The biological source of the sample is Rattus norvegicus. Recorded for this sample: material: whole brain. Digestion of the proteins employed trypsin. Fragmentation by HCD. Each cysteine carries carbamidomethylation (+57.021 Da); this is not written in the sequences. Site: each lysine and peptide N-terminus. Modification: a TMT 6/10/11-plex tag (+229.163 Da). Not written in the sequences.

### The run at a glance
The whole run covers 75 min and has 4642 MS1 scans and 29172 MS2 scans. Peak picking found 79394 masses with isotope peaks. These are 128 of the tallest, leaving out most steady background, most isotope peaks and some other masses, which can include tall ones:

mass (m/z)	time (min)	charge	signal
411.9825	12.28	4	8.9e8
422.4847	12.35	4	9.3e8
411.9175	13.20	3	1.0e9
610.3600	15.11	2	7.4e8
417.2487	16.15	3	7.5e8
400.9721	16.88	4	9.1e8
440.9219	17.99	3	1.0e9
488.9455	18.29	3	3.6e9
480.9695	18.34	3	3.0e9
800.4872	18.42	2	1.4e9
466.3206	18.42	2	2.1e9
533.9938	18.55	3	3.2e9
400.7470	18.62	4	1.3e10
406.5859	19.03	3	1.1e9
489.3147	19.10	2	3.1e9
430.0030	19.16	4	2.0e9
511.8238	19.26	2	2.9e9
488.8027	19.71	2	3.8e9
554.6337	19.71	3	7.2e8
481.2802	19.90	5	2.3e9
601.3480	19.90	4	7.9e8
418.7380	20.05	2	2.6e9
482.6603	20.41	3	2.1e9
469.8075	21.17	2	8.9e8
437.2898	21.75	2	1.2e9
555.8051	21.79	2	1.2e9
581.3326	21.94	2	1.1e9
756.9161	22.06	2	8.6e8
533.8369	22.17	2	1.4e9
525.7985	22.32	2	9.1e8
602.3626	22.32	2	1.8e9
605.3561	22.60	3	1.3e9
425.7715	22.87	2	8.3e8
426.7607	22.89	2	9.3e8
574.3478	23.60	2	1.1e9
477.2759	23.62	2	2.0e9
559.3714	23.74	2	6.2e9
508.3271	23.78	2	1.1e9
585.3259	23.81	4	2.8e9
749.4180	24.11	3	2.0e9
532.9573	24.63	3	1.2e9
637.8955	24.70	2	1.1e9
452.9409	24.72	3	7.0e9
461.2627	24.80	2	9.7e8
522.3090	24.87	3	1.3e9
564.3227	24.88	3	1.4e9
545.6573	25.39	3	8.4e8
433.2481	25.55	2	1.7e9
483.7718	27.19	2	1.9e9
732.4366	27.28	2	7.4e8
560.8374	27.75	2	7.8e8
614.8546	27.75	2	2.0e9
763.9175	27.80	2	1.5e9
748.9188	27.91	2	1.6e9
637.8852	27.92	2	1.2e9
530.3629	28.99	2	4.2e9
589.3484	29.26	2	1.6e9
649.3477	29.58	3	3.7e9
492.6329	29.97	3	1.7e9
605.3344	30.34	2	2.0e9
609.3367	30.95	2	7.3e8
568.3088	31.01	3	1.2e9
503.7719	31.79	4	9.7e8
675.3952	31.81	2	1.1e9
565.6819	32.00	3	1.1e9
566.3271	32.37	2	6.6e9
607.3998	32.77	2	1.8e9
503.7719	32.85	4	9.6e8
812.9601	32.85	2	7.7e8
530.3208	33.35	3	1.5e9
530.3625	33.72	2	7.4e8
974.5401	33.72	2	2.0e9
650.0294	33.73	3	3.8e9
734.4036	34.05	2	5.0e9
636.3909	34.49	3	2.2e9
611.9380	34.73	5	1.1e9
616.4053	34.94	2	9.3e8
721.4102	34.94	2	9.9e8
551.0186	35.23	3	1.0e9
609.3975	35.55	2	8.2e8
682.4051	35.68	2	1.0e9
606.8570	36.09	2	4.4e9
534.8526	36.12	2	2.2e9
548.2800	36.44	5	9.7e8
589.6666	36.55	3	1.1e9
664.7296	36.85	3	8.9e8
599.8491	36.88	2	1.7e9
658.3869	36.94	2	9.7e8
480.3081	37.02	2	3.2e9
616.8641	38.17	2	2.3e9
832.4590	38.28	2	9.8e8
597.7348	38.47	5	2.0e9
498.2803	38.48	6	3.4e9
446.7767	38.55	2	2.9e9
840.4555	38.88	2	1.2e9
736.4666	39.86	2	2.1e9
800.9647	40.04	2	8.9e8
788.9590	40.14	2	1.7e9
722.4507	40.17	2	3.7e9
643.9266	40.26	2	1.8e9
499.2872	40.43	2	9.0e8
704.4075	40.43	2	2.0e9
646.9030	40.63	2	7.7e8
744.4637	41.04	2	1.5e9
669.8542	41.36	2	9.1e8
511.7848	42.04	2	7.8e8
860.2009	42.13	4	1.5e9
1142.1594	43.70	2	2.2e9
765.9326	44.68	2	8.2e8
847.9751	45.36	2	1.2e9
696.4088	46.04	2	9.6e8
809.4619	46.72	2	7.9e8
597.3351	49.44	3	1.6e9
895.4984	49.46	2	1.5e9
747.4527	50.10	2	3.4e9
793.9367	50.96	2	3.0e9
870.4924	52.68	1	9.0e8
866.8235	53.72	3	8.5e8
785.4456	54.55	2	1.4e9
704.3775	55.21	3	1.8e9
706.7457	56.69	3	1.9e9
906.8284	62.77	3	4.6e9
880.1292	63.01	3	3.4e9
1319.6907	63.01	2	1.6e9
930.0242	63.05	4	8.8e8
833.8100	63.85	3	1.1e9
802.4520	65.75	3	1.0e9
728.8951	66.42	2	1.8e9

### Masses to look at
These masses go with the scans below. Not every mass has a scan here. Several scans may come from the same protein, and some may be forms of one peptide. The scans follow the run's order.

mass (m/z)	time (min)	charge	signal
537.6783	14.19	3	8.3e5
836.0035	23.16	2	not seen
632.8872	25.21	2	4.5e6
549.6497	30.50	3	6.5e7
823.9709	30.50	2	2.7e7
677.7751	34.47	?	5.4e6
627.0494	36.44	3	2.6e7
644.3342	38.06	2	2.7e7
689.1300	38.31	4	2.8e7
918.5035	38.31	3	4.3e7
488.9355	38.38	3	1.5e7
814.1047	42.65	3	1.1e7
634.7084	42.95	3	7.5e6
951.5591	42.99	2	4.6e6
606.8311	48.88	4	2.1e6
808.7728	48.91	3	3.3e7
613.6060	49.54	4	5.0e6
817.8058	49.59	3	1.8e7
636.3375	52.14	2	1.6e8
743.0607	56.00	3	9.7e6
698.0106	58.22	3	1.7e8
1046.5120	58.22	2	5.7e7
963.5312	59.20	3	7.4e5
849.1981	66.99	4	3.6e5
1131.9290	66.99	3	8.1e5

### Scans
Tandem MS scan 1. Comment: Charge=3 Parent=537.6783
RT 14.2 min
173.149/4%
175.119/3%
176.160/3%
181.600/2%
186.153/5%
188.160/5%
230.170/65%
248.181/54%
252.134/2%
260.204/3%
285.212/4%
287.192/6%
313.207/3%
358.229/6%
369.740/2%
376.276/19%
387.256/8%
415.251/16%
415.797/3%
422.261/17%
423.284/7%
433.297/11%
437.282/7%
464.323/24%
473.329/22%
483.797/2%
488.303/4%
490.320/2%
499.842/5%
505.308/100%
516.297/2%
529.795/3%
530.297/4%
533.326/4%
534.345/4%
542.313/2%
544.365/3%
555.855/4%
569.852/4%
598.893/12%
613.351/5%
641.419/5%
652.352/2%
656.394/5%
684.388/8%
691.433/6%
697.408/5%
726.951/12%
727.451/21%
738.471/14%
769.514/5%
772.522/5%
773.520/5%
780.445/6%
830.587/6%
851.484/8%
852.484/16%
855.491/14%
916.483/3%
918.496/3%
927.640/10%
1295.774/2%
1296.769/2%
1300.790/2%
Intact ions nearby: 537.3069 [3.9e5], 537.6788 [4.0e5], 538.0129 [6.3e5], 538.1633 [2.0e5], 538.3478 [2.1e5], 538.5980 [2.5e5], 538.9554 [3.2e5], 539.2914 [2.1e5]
Proposed peptide: GQPTAPPKK
ID confidence: good, 95%
Other candidates: nothing close
Protein: G protein-coupled receptor kinase 6 (Grk6, P97711)
Ion assignments: 230.170 cleaved tag, 287.192 b1, 376.276 y1, 387.256 a2, 415.251 b2, 415.797 y3++, 464.323 y4++, 499.842 y5++, 598.893 y7++, 613.351 b4, 656.394 a5, 684.388 b5, 830.587 y3, 927.640 y4

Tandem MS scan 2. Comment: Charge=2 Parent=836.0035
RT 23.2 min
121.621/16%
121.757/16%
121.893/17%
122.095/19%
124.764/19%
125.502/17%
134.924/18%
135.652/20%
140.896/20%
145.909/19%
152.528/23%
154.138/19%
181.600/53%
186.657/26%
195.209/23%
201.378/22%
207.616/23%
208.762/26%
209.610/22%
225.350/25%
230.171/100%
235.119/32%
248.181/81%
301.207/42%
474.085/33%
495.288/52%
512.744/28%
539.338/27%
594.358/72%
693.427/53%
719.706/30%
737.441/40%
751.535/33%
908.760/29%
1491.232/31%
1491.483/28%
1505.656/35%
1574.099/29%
Proposed peptide: AHGVVIQPTYK
ID confidence: firm, 99%
Other candidates: nothing close
Protein: OX-2 membrane glycoprotein (Cd200, P04218)
Ion assignments: 230.171 cleaved tag, 301.207 b1, 495.288 b3, 539.338 y2, 594.358 b4, 693.427 b5, 737.441 y4

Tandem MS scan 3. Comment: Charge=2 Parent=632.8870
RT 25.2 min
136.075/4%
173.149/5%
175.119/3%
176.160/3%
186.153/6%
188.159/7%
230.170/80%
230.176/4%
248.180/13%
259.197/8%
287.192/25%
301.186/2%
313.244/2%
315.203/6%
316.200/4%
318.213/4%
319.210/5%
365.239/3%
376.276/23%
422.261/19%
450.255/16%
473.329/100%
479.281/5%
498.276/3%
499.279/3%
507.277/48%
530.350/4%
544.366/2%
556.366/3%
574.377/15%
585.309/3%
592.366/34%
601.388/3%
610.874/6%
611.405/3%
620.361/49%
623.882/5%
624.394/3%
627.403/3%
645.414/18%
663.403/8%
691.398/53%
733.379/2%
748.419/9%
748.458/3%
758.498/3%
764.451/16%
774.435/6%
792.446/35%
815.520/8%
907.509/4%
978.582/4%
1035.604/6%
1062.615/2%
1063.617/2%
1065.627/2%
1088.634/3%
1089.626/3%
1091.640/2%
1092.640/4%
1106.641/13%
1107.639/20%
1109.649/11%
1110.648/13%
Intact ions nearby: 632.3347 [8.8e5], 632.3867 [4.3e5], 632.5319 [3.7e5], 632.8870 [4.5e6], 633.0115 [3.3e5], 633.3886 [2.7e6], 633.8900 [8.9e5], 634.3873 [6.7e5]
Proposed peptide: GYGIATPK
ID confidence: firm, 99%
Other candidates: nothing close
Protein: Glutamate receptor 2 (Gria2, P19491) (or a close relative)
Ion assignments: 136.075 Imm-Y, 230.170 cleaved tag, 259.197 a1, 287.192 b1, 376.276 y1, 422.261 a2, 450.255 b2, 473.329 y2, 479.281 a3, 507.277 b3, 556.366 y3-H2O, 574.377 y3, 592.366 a4, 620.361 b4, 623.882 p-H2O++, 627.403 y4-H2O, 645.414 y4, 663.403 a5, 691.398 b5, 758.498 y5, 764.451 a6, 774.435 b6-H2O, 792.446 b6, 815.520 y6, 978.582 y7

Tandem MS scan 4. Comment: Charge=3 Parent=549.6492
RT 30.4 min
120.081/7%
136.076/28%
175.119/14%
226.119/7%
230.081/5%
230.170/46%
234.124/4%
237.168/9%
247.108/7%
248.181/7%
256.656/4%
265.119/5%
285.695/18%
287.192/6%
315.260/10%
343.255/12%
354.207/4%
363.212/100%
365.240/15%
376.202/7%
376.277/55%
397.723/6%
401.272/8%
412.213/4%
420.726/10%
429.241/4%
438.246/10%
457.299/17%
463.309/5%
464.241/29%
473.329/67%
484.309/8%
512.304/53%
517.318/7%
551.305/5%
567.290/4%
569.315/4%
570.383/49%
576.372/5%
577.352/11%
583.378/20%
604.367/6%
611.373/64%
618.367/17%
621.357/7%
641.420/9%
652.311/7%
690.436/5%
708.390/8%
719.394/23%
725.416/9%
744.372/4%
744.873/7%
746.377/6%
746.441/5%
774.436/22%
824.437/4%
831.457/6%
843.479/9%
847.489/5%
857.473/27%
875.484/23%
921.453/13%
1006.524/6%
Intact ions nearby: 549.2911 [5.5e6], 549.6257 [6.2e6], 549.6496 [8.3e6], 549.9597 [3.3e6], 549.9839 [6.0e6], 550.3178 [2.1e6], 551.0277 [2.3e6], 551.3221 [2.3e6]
Proposed peptide: GPQVYTMAPPK
ID confidence: firm, 99%
Other candidates: nothing close
Protein: Ig gamma-2A chain C region (Igg-2a, P20760)
Ion assignments: 136.076 Imm-Y, 226.119 internal-PQ, 230.170 cleaved tag, 237.168 y2++, 247.108 internal-YT-H2O, 265.119 internal-YT, 285.695 y3++, 287.192 b1, 376.277 y1, 473.329 y2, 484.309 a3, 512.304 b3, 570.383 y3, 583.378 a4, 611.373 b4, 641.420 y4, 746.441 a5, 774.436 b5, 847.489 a6, 857.473 b6-H2O, 875.484 b6, 1006.524 b7

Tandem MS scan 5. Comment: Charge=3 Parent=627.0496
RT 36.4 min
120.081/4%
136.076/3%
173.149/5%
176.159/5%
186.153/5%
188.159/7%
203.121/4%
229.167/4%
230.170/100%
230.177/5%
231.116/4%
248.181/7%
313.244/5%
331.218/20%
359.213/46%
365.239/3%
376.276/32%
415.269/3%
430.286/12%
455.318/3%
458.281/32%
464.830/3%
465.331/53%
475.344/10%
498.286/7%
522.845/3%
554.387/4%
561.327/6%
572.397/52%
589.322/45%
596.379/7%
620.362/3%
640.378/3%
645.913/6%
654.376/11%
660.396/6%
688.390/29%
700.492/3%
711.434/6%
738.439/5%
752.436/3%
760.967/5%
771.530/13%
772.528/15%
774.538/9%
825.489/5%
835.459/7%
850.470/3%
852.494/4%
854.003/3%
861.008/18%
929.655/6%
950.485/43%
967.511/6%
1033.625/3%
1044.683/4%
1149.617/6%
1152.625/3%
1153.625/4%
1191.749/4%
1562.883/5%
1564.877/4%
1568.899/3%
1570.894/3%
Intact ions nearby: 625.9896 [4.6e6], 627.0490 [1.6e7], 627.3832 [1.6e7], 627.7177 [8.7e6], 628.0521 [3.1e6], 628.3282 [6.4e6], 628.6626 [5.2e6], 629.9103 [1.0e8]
Proposed peptide: EVMVFDKPVK
ID confidence: firm, 99%
Other candidates: nothing close
Protein: Polyamine oxidase (Paox, A0A8I6AEP5)
Ion assignments: 120.081 Imm-F, 203.121 internal-VM-CO, 230.170 cleaved tag, 231.116 internal-VM, 331.218 a1, 359.213 b1, 376.276 y1, 430.286 a2, 455.318 internal-KP, 458.281 b2, 465.331 y4++, 475.344 y2, 522.845 y5++, 554.387 y3-H2O, 561.327 a3, 572.397 y3, 589.322 b3, 596.379 y6++, 620.362 internal-FDK, 645.913 y7++, 654.376 b7++, 660.396 a4, 688.390 b4, 711.434 y8++, 752.436 b9++, 760.967 y9++, 835.459 b5, 929.655 y4, 950.485 b6, 1044.683 y5, 1191.749 y6

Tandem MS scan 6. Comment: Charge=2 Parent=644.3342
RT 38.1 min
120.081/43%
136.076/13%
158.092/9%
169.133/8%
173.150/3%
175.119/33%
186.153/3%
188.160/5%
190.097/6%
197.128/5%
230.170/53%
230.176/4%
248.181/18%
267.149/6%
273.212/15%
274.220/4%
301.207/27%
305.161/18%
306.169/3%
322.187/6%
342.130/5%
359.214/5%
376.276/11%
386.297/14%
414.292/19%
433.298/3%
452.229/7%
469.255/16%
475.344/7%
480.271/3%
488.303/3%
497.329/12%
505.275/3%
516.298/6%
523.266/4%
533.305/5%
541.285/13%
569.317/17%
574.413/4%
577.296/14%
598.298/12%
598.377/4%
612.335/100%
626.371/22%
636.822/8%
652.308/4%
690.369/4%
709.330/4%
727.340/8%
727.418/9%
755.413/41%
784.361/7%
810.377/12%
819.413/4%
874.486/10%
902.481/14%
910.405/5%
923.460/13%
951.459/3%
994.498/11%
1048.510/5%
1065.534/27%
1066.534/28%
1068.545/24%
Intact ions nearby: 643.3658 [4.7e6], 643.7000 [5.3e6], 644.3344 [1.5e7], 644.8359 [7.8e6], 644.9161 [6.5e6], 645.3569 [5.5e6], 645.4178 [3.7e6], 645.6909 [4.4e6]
Proposed peptide: ALM[Oxidation]EEFFR
ID confidence: firm, 99%
Other candidates: nothing close
Protein: Dual specificity calcium/calmodulin-dependent 3',5'-cyclic nucleotide phosphodiesterase 1B (Pde1b, Q01066)
Ion assignments: 120.081 Imm-F, 158.092 y1-NH3, 175.119 y1, 230.170 cleaved tag, 273.212 a1, 301.207 b1, 305.161 y2-NH3, 322.187 y2, 386.297 a2, 414.292 b2, 452.229 y3-NH3, 469.255 y3, 497.329 b3-CH4SO, 598.298 y4, 612.335 p-CH4SO++, 626.371 b4-CH4SO, 690.369 b4, 709.330 y5-H2O, 727.340 y5, 755.413 b5-CH4SO, 810.377 y6-CH4SO, 819.413 b5, 902.481 b6-CH4SO, 923.460 y7-CH4SO

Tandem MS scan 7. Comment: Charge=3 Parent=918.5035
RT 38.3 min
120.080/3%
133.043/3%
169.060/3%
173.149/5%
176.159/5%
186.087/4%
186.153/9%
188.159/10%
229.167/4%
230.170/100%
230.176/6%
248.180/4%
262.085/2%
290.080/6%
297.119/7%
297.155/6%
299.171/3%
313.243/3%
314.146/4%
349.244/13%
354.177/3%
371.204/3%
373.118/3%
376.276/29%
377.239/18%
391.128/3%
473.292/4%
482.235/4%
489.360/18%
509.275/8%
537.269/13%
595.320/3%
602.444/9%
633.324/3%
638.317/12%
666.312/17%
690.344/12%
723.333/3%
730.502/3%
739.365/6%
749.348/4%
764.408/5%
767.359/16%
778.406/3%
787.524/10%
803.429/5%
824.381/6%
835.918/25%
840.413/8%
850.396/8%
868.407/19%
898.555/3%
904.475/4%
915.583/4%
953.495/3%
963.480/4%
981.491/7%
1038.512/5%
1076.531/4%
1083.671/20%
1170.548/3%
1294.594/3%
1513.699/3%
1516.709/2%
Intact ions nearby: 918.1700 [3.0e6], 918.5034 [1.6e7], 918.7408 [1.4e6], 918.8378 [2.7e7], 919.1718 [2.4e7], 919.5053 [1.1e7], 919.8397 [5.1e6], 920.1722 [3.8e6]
Proposed peptide: FCETTIGCKDPAQGQLLK
ID confidence: firm, 99%
Other candidates: nothing close
Protein: Glycerol-3-phosphate dehydrogenase [NAD(+)], cytoplasmic (Gpd1, O35077)
Ion assignments: 120.080 Imm-F, 133.043 Imm-C(cam), 186.087 internal-QG, 230.170 cleaved tag, 262.085 internal-CE-CO, 290.080 internal-CE, 297.155 internal-PAQ, 299.171 internal-GQL, 314.146 internal-QGQ, 349.244 a1, 354.177 internal-PAQG, 373.118 internal-CET-H2O, 376.276 y1, 377.239 b1, 391.128 internal-CET, 473.292 internal-KD, 482.235 internal-PAQGQ, 489.360 y2, 509.275 a2, 537.269 b2, 595.320 internal-PAQGQL, 602.444 y3, 633.324 internal-CKD, 638.317 a3, 666.312 b3, 690.344 internal-GCKD, 730.502 y4, 739.365 a4, 749.348 b4-H2O, 767.359 b4, 778.406 b9++, 787.524 y5, 835.918 b10++, 840.413 a5, 850.396 b5-H2O, 868.407 b5, 898.555 y6-NH3, 915.583 y6, 953.495 a6, 963.480 b6-H2O, 981.491 b6, 1038.512 b7, 1076.531 b15++, 1083.671 y8

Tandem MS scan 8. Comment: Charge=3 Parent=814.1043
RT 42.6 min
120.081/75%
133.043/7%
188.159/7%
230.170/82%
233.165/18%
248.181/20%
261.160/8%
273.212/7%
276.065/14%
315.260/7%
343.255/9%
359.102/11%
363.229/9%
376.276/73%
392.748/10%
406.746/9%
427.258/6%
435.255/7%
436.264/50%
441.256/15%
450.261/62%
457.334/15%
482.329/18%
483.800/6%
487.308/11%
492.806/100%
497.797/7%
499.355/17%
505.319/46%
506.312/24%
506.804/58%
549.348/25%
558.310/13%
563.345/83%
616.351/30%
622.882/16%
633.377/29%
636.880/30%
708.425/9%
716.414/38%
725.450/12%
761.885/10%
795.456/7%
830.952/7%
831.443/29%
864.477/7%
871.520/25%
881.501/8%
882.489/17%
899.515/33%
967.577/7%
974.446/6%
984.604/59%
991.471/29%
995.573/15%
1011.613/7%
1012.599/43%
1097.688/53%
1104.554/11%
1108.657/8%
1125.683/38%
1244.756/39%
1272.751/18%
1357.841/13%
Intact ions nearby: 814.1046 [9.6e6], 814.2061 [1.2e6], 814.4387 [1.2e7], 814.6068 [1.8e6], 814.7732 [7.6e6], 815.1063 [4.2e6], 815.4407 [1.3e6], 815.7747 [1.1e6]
Proposed peptide: IRPESSILFLCDM[Oxidation]QEK
ID confidence: firm, 99%
Other candidates: nothing close
Protein: Isochorismatase domain containing 2A (Isoc2a, A0A8I6GL72)
Ion assignments: 120.081 Imm-F, 133.043 Imm-C(cam), 230.170 cleaved tag, 233.165 internal-LF-CO, 261.160 internal-LF, 276.065 internal-CD, 315.260 a1, 343.255 b1, 363.229 b4++, 376.276 y1, 406.746 b5++, 441.256 b6-H2O++, 450.261 b6++, 482.329 b2-NH3, 487.308 y2-H2O, 497.797 b7-H2O++, 499.355 b2, 505.319 y2, 506.804 b7++, 563.345 b8++, 616.351 y3-NH3, 633.377 y3, 636.880 b9++, 708.425 b4-NH3, 716.414 y4-CH4SO, 725.450 b4, 795.456 b5-NH3, 830.952 b12++, 831.443 y5-CH4SO, 871.520 a6, 881.501 b6-H2O, 882.489 b6-NH3, 899.515 b6, 984.604 a7, 991.471 y6-CH4SO, 995.573 b7-NH3, 1012.599 b7, 1097.688 a8, 1104.554 y7-CH4SO, 1108.657 b8-NH3, 1125.683 b8, 1244.756 a9, 1272.751 b9

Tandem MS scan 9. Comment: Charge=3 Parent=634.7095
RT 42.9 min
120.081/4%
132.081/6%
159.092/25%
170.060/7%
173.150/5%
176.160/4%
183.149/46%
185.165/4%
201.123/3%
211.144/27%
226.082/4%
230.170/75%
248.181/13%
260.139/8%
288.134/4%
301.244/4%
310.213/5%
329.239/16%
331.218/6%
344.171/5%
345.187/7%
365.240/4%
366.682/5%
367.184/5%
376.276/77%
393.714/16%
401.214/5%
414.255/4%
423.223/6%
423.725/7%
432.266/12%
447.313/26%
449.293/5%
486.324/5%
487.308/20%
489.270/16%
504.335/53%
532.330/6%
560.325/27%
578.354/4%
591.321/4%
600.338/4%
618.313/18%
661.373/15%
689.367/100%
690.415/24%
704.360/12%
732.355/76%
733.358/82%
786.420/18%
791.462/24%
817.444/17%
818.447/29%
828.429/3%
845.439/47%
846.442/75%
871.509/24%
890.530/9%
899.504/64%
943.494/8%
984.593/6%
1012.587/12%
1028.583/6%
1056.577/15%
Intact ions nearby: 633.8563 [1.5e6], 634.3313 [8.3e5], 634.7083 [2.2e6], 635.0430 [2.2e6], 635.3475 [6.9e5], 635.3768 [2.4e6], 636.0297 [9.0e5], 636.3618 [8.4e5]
Proposed peptide: TTQEPLIVTWQK
ID confidence: firm, 99%
Other candidates: nothing close
Protein: OX-2 membrane glycoprotein (Cd200, P04218)
Ion assignments: 159.092 Imm-W, 230.170 cleaved tag, 331.218 b1, 376.276 y1, 414.255 b2-H2O, 432.266 b2, 486.324 y2-H2O, 487.308 y2-NH3, 504.335 y2, 532.330 a3, 560.325 b3, 661.373 a4, 689.367 b4, 690.415 y3, 786.420 b5, 791.462 y4, 871.509 a6, 890.530 y5, 899.504 b6, 984.593 a7, 1012.587 b7

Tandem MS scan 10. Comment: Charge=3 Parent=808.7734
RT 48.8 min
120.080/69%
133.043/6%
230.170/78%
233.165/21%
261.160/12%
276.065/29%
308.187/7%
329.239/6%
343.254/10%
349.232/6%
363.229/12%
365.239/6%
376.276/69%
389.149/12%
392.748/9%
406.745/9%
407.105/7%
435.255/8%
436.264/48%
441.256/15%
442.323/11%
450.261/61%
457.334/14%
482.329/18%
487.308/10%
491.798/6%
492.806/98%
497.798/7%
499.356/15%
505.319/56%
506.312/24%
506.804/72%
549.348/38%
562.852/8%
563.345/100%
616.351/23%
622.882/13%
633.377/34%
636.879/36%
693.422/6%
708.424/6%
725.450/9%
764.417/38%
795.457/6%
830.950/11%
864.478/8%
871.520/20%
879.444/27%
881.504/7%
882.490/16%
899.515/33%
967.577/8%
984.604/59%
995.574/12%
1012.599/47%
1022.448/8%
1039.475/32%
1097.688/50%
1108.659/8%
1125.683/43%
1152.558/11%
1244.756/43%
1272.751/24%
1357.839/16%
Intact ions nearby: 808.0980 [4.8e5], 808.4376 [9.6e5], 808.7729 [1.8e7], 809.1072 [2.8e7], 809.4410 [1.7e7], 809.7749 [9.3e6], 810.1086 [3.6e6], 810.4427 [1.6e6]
Compared with scan 8, this peptide measures about 15.99 Da lighter. Recurring here: scan 8's b8, b8++, b9, b9++, b12++, y1, y2 and y3.
Proposed peptide: IRPESSILFLCDMQEK
ID confidence: firm, 99%
Other candidates: nothing close
Protein: Isochorismatase domain containing 2A (Isoc2a, A0A8I6GL72)
Ion assignments: 120.080 Imm-F, 133.043 Imm-C(cam), 230.170 cleaved tag, 233.165 internal-LF-CO, 261.160 internal-LF, 276.065 internal-CD, 308.187 y3-H2O++, 343.254 b1, 363.229 b4++, 376.276 y1, 389.149 internal-LCD, 406.745 b5++, 407.105 internal-CDM, 441.256 b6-H2O++, 450.261 b6++, 482.329 b2-NH3, 487.308 y2-H2O, 497.798 b7-H2O++, 499.356 b2, 505.319 y2, 506.804 b7++, 563.345 b8++, 616.351 y3-NH3, 633.377 y3, 636.879 b9++, 693.422 b10++, 708.424 b4-NH3, 725.450 b4, 764.417 y4, 795.457 b5-NH3, 830.950 b12++, 871.520 a6, 879.444 y5, 881.504 b6-H2O, 882.490 b6-NH3, 899.515 b6, 984.604 a7, 995.574 b7-NH3, 1012.599 b7, 1022.448 y6-NH3, 1039.475 y6, 1097.688 a8, 1108.659 b8-NH3, 1125.683 b8, 1152.558 y7, 1244.756 a9, 1272.751 b9

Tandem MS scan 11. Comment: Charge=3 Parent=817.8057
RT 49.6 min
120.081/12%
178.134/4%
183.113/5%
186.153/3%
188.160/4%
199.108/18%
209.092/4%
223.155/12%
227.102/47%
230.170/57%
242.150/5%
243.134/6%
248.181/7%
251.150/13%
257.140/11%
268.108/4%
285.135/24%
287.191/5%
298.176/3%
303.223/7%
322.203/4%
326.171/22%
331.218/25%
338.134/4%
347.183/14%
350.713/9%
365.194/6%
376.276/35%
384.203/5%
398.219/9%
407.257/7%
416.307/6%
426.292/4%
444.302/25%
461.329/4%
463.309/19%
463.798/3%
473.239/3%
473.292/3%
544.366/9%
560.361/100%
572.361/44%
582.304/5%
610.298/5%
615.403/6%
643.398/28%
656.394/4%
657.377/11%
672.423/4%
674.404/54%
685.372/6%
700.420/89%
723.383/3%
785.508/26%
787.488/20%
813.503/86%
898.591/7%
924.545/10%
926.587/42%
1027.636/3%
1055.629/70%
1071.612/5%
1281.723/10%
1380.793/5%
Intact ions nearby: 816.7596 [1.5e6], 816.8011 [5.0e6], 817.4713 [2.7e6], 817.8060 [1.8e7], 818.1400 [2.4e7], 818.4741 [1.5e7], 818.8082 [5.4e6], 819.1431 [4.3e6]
Proposed peptide: TLQAGLLEPEVFHLNPSK
ID confidence: firm, 99%
Other candidates: nothing close
Protein: Carnitine O-palmitoyltransferase 2, mitochondrial (Cpt2, P18886)
Ion assignments: 120.081 Imm-F, 199.108 internal-EP-CO, 209.092 internal-EP-H2O, 223.155 y2-H2O++, 227.102 internal-EP, 230.170 cleaved tag, 242.150 internal-LQ, 243.134 internal-LE, 251.150 internal-HL, 257.140 internal-FH-CO, 285.135 internal-FH, 303.223 a1, 326.171 internal-PEV, 331.218 b1, 365.194 internal-HLN, 376.276 y1, 384.203 internal-VFH, 398.219 internal-FHL, 416.307 a2, 426.292 b2-H2O, 444.302 b2, 463.309 y2, 473.239 internal-PEVF, 544.366 a3, 560.361 y3, 572.361 b3, 610.298 internal-PEVFH, 615.403 a4, 643.398 b4, 656.394 y4-H2O, 657.377 y4-NH3, 672.423 a5, 674.404 y4, 700.420 b5, 723.383 internal-PEVFHL, 785.508 a6, 787.488 y5, 813.503 b6, 898.591 a7, 924.545 y6, 926.587 b7, 1027.636 a8, 1055.629 b8, 1071.612 y7, 1281.723 b10, 1380.793 b11

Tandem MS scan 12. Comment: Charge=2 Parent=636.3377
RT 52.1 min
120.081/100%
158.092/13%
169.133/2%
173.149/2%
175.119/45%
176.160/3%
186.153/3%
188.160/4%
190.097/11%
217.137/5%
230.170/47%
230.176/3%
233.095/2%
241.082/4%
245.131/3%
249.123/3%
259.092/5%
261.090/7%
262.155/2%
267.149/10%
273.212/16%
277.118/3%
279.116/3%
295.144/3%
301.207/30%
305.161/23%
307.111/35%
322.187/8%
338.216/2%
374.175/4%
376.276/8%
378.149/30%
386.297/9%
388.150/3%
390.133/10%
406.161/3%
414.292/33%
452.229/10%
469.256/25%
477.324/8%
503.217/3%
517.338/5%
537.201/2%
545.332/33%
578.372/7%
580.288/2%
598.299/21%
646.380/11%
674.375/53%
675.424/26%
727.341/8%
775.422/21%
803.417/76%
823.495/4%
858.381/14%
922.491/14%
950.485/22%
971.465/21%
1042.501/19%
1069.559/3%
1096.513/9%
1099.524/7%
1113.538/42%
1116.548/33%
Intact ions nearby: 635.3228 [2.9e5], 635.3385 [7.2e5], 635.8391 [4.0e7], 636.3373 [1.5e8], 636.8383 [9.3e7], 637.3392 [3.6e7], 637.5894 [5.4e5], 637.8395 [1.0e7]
Against scan 6, the neutral mass is about 15.99 Da lighter. The peaks in common include scan 6's b1, b2, y1, y2, y3, y4 and y5. Moved by the same mass: that scan's b4 to 674.375, b5 to 803.417.
Proposed peptide: ALMEEFFR
ID confidence: firm, 99%
Other candidates: nothing close
Protein: Dual specificity calcium/calmodulin-dependent 3',5'-cyclic nucleotide phosphodiesterase 1B (Pde1b, Q01066)
Ion assignments: 120.081 Imm-F, 158.092 y1-NH3, 175.119 y1, 217.137 internal-LM-CO, 230.170 cleaved tag, 233.095 internal-ME-CO, 241.082 internal-EE-H2O, 245.131 internal-LM, 249.123 internal-EF-CO, 259.092 internal-EE, 261.090 internal-ME, 267.149 internal-FF-CO, 273.212 a1, 277.118 internal-EF, 295.144 internal-FF, 301.207 b1, 305.161 y2-NH3, 322.187 y2, 374.175 internal-LME, 386.297 a2, 388.150 internal-EEF-H2O, 390.133 internal-MEE, 406.161 internal-EEF, 414.292 b2, 452.229 y3-NH3, 469.256 y3, 503.217 internal-LMEE, 517.338 a3, 537.201 internal-MEEF, 545.332 b3, 580.288 y4-H2O, 598.299 y4, 646.380 a4, 674.375 b4, 727.341 y5, 775.422 a5, 803.417 b5, 858.381 y6, 922.491 a6, 950.485 b6, 971.465 y7

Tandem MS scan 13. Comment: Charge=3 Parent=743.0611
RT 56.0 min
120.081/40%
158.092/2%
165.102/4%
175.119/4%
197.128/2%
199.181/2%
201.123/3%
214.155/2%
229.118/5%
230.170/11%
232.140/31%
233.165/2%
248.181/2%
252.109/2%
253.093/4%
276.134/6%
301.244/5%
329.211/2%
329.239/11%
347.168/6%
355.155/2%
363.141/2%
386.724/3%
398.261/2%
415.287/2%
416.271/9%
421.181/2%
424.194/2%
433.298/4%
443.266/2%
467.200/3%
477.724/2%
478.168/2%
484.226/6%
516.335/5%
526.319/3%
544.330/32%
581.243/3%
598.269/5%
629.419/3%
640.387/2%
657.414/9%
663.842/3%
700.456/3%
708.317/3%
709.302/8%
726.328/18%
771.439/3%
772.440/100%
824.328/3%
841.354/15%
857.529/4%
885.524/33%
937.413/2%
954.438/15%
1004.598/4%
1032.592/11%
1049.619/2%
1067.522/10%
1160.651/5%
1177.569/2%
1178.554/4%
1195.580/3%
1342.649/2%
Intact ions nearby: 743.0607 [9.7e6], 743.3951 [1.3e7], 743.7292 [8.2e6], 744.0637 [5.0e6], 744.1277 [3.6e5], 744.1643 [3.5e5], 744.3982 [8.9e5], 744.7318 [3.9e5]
Proposed peptide: VSQLDLFQLLDQNHDGR
ID confidence: firm, 99%
Other candidates: nothing close
Protein: Transmembrane prolyl 4-hydroxylase (P4htm, A6I372)
Ion assignments: 120.081 Imm-F, 158.092 y1-NH3, 175.119 y1, 201.123 internal-LD-CO, 229.118 internal-LD, 230.170 cleaved tag, 232.140 y2, 252.109 internal-NH, 253.093 internal-HD, 276.134 internal-FQ, 301.244 a1, 329.239 b1, 347.168 y3, 355.155 y6-NH3++, 398.261 b2-H2O, 416.271 b2, 421.181 y7++, 467.200 y4-NH3, 477.724 y8++, 484.226 y4, 516.335 a3, 526.319 b3-H2O, 544.330 b3, 581.243 y5-NH3, 598.269 y5, 629.419 a4, 640.387 b4-NH3, 657.414 b4, 708.317 y6-H2O, 709.302 y6-NH3, 726.328 y6, 772.440 b5, 824.328 y7-NH3, 841.354 y7, 857.529 a6, 885.524 b6, 937.413 y8-NH3, 954.438 y8, 1004.598 a7, 1032.592 b7, 1067.522 y9, 1160.651 b8, 1177.569 y10-H2O, 1178.554 y10-NH3, 1195.580 y10, 1342.649 y11

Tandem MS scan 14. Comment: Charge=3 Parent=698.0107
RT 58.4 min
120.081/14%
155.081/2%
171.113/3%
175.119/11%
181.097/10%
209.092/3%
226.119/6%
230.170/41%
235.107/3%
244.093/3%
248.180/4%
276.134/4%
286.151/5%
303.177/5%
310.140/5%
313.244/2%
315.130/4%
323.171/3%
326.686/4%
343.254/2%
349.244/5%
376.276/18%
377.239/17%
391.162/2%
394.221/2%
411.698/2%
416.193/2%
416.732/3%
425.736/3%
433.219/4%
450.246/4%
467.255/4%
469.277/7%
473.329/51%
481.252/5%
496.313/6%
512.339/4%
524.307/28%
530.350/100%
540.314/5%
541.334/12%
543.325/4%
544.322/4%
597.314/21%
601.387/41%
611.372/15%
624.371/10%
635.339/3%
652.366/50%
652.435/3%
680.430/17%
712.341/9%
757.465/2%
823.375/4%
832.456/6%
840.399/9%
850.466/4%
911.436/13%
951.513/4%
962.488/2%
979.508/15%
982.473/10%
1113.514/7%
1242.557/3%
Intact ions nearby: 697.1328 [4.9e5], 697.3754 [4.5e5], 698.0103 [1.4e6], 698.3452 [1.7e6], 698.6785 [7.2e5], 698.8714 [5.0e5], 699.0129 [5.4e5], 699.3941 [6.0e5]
Proposed peptide: FFQPTEMAAQDFFQR
ID confidence: firm, 99%
Other candidates: nothing close
Protein: AP-2 complex subunit alpha (Ap2a1, A6JAU3)
Ion assignments: 120.081 Imm-F, 175.119 y1, 230.170 cleaved tag, 286.151 y2-NH3, 303.177 y2, 315.130 internal-AQD, 349.244 a1, 377.239 b1, 391.162 internal-QDF, 411.698 y6-H2O++, 433.219 y3-NH3, 450.246 y3, 496.313 a2, 524.307 b2, 597.314 y4, 624.371 a3, 635.339 b3-NH3, 652.366 b3, 712.341 y5, 823.375 y6-NH3, 832.456 b5-H2O, 840.399 y6, 850.466 b5, 911.436 y7, 951.513 a6, 962.488 b6-NH3, 979.508 b6, 982.473 y8, 1113.514 y9, 1242.557 y10

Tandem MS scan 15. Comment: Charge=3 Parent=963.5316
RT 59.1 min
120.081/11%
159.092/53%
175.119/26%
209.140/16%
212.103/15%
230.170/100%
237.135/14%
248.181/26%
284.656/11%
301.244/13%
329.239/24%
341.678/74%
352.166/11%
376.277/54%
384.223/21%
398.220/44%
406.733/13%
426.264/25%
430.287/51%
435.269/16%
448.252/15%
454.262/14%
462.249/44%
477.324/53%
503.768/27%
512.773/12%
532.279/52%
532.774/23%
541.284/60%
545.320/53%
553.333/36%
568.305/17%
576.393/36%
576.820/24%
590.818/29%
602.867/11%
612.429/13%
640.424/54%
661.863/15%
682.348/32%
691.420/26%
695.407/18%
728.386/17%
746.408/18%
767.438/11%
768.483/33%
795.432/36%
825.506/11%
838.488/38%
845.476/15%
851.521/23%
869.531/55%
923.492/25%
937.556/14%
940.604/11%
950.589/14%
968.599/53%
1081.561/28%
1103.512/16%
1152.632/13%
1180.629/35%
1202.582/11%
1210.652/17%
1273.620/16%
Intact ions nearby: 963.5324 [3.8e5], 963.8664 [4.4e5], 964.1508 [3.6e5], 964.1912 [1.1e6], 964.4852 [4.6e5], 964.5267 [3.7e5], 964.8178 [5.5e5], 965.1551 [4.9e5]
Proposed peptide: VTPIQTVHVGQLLAVNAEEDAWLR
ID confidence: firm, 99%
Other candidates: nothing close
Protein: Tudor domain-containing protein 7 (Tdrd7, Q9R1R4)
Ion assignments: 159.092 Imm-W, 175.119 y1, 230.170 cleaved tag, 301.244 a1, 329.239 b1, 430.287 b2, 545.320 y4, 553.333 b8++, 602.867 b9++, 612.429 a4, 640.424 b4, 695.407 b11++, 768.483 b5, 851.521 b6-H2O, 869.531 b6, 940.604 a7, 950.589 b7-H2O, 968.599 b7, 1103.512 y9, 1202.582 y10, 1273.620 y11

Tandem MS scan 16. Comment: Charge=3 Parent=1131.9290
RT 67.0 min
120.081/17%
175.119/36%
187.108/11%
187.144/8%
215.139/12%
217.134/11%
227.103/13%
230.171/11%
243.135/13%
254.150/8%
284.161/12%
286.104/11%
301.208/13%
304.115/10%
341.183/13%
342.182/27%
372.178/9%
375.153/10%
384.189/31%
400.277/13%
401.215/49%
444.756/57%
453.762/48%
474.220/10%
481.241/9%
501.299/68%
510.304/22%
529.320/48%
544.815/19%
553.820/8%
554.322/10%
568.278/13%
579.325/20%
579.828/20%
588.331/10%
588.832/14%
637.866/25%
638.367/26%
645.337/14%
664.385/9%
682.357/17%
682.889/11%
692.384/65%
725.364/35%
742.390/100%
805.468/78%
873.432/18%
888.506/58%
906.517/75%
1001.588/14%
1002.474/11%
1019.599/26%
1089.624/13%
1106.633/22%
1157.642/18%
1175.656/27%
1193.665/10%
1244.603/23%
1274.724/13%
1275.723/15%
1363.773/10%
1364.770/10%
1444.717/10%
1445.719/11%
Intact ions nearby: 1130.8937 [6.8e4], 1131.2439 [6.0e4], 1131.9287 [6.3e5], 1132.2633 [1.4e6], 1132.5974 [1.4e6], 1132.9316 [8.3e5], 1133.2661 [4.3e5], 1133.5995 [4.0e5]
Proposed peptide: AVEYLTLSSVASTDVLATVLEEMPPFPER
ID confidence: firm, 99%
Other candidates: nothing close
Protein: AP-2 complex subunit alpha (Ap2a1, A6JAU3)
Ion assignments: 120.081 Imm-F, 175.119 y1, 187.108 internal-SV, 187.144 internal-LT-CO, 215.139 internal-LT, 227.103 internal-PE, 230.171 cleaved tag, 243.135 internal-LE, 286.104 internal-STD-H2O, 301.208 b1, 304.115 internal-STD, 342.182 internal-PPF, 372.178 internal-LEE, 375.153 internal-ASTD, 384.189 y3-NH3, 400.277 b2, 401.215 y3, 529.320 b3, 568.278 internal-PPFPE, 645.337 y5, 664.385 a4, 692.384 b4, 725.364 y6-NH3, 742.390 y6, 805.468 b5, 873.432 y7, 888.506 b6-H2O, 906.517 b6, 1001.588 b7-H2O, 1002.474 y8, 1019.599 b7, 1106.633 b8, 1175.656 b9-H2O, 1193.665 b9, 1244.603 y10, 1274.724 b10-H2O, 1275.723 b10-H2O isotope, 1363.773 b11, 1364.770 b11 isotope, 1444.717 y12, 1445.719 y12 isotope

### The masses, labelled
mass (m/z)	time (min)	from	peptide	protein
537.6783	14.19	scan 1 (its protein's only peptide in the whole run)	GQPTAPPKK	Grk6 (rests on one peptide)
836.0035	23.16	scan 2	AHGVVIQPTYK	Cd200
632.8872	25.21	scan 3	GYGIATPK	Gria2 (or a close relative)
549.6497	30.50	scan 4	GPQVYTMAPPK	Igg-2a
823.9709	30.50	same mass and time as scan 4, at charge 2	GPQVYTMAPPK	Igg-2a
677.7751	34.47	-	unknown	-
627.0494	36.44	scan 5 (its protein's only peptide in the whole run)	EVMVFDKPVK	Paox (rests on one peptide)
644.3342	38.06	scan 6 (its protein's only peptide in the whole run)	ALM[Oxidation]EEFFR	Pde1b (rests on one peptide)
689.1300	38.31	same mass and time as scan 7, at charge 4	FCETTIGCKDPAQGQLLK	Gpd1
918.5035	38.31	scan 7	FCETTIGCKDPAQGQLLK	Gpd1
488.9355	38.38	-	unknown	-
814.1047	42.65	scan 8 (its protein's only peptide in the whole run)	IRPESSILFLCDM[Oxidation]QEK	Isoc2a (rests on one peptide)
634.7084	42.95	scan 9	TTQEPLIVTWQK	Cd200
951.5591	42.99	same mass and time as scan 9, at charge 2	TTQEPLIVTWQK	Cd200
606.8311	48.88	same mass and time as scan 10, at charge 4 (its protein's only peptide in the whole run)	IRPESSILFLCDMQEK	Isoc2a (rests on one peptide)
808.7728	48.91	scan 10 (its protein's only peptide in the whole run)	IRPESSILFLCDMQEK	Isoc2a (rests on one peptide)
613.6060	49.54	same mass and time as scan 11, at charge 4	TLQAGLLEPEVFHLNPSK	Cpt2
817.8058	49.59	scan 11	TLQAGLLEPEVFHLNPSK	Cpt2
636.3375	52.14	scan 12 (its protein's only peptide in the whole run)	ALMEEFFR	Pde1b (rests on one peptide)
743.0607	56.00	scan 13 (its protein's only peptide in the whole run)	VSQLDLFQLLDQNHDGR	P4htm (rests on one peptide)
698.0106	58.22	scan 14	FFQPTEMAAQDFFQR	Ap2a1
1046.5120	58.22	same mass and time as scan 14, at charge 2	FFQPTEMAAQDFFQR	Ap2a1
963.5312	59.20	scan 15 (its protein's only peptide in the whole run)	VTPIQTVHVGQLLAVNAEEDAWLR	Tdrd7 (rests on one peptide)
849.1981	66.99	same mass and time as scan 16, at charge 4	AVEYLTLSSVASTDVLATVLEEMPPFPER	Ap2a1
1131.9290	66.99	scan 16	AVEYLTLSSVASTDVLATVLEEMPPFPER	Ap2a1

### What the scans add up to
- Scans 2 and 9: 2 peptides of OX-2 membrane glycoprotein (Cd200, P04218). These scans cover residues 55-66 and 81-91 of its 278 residues.
- Scans 14 and 16: 2 peptides of AP-2 complex subunit alpha (Ap2a1, A6JAU3). These scans cover residues 580-608 and 864-878 of its 977 residues.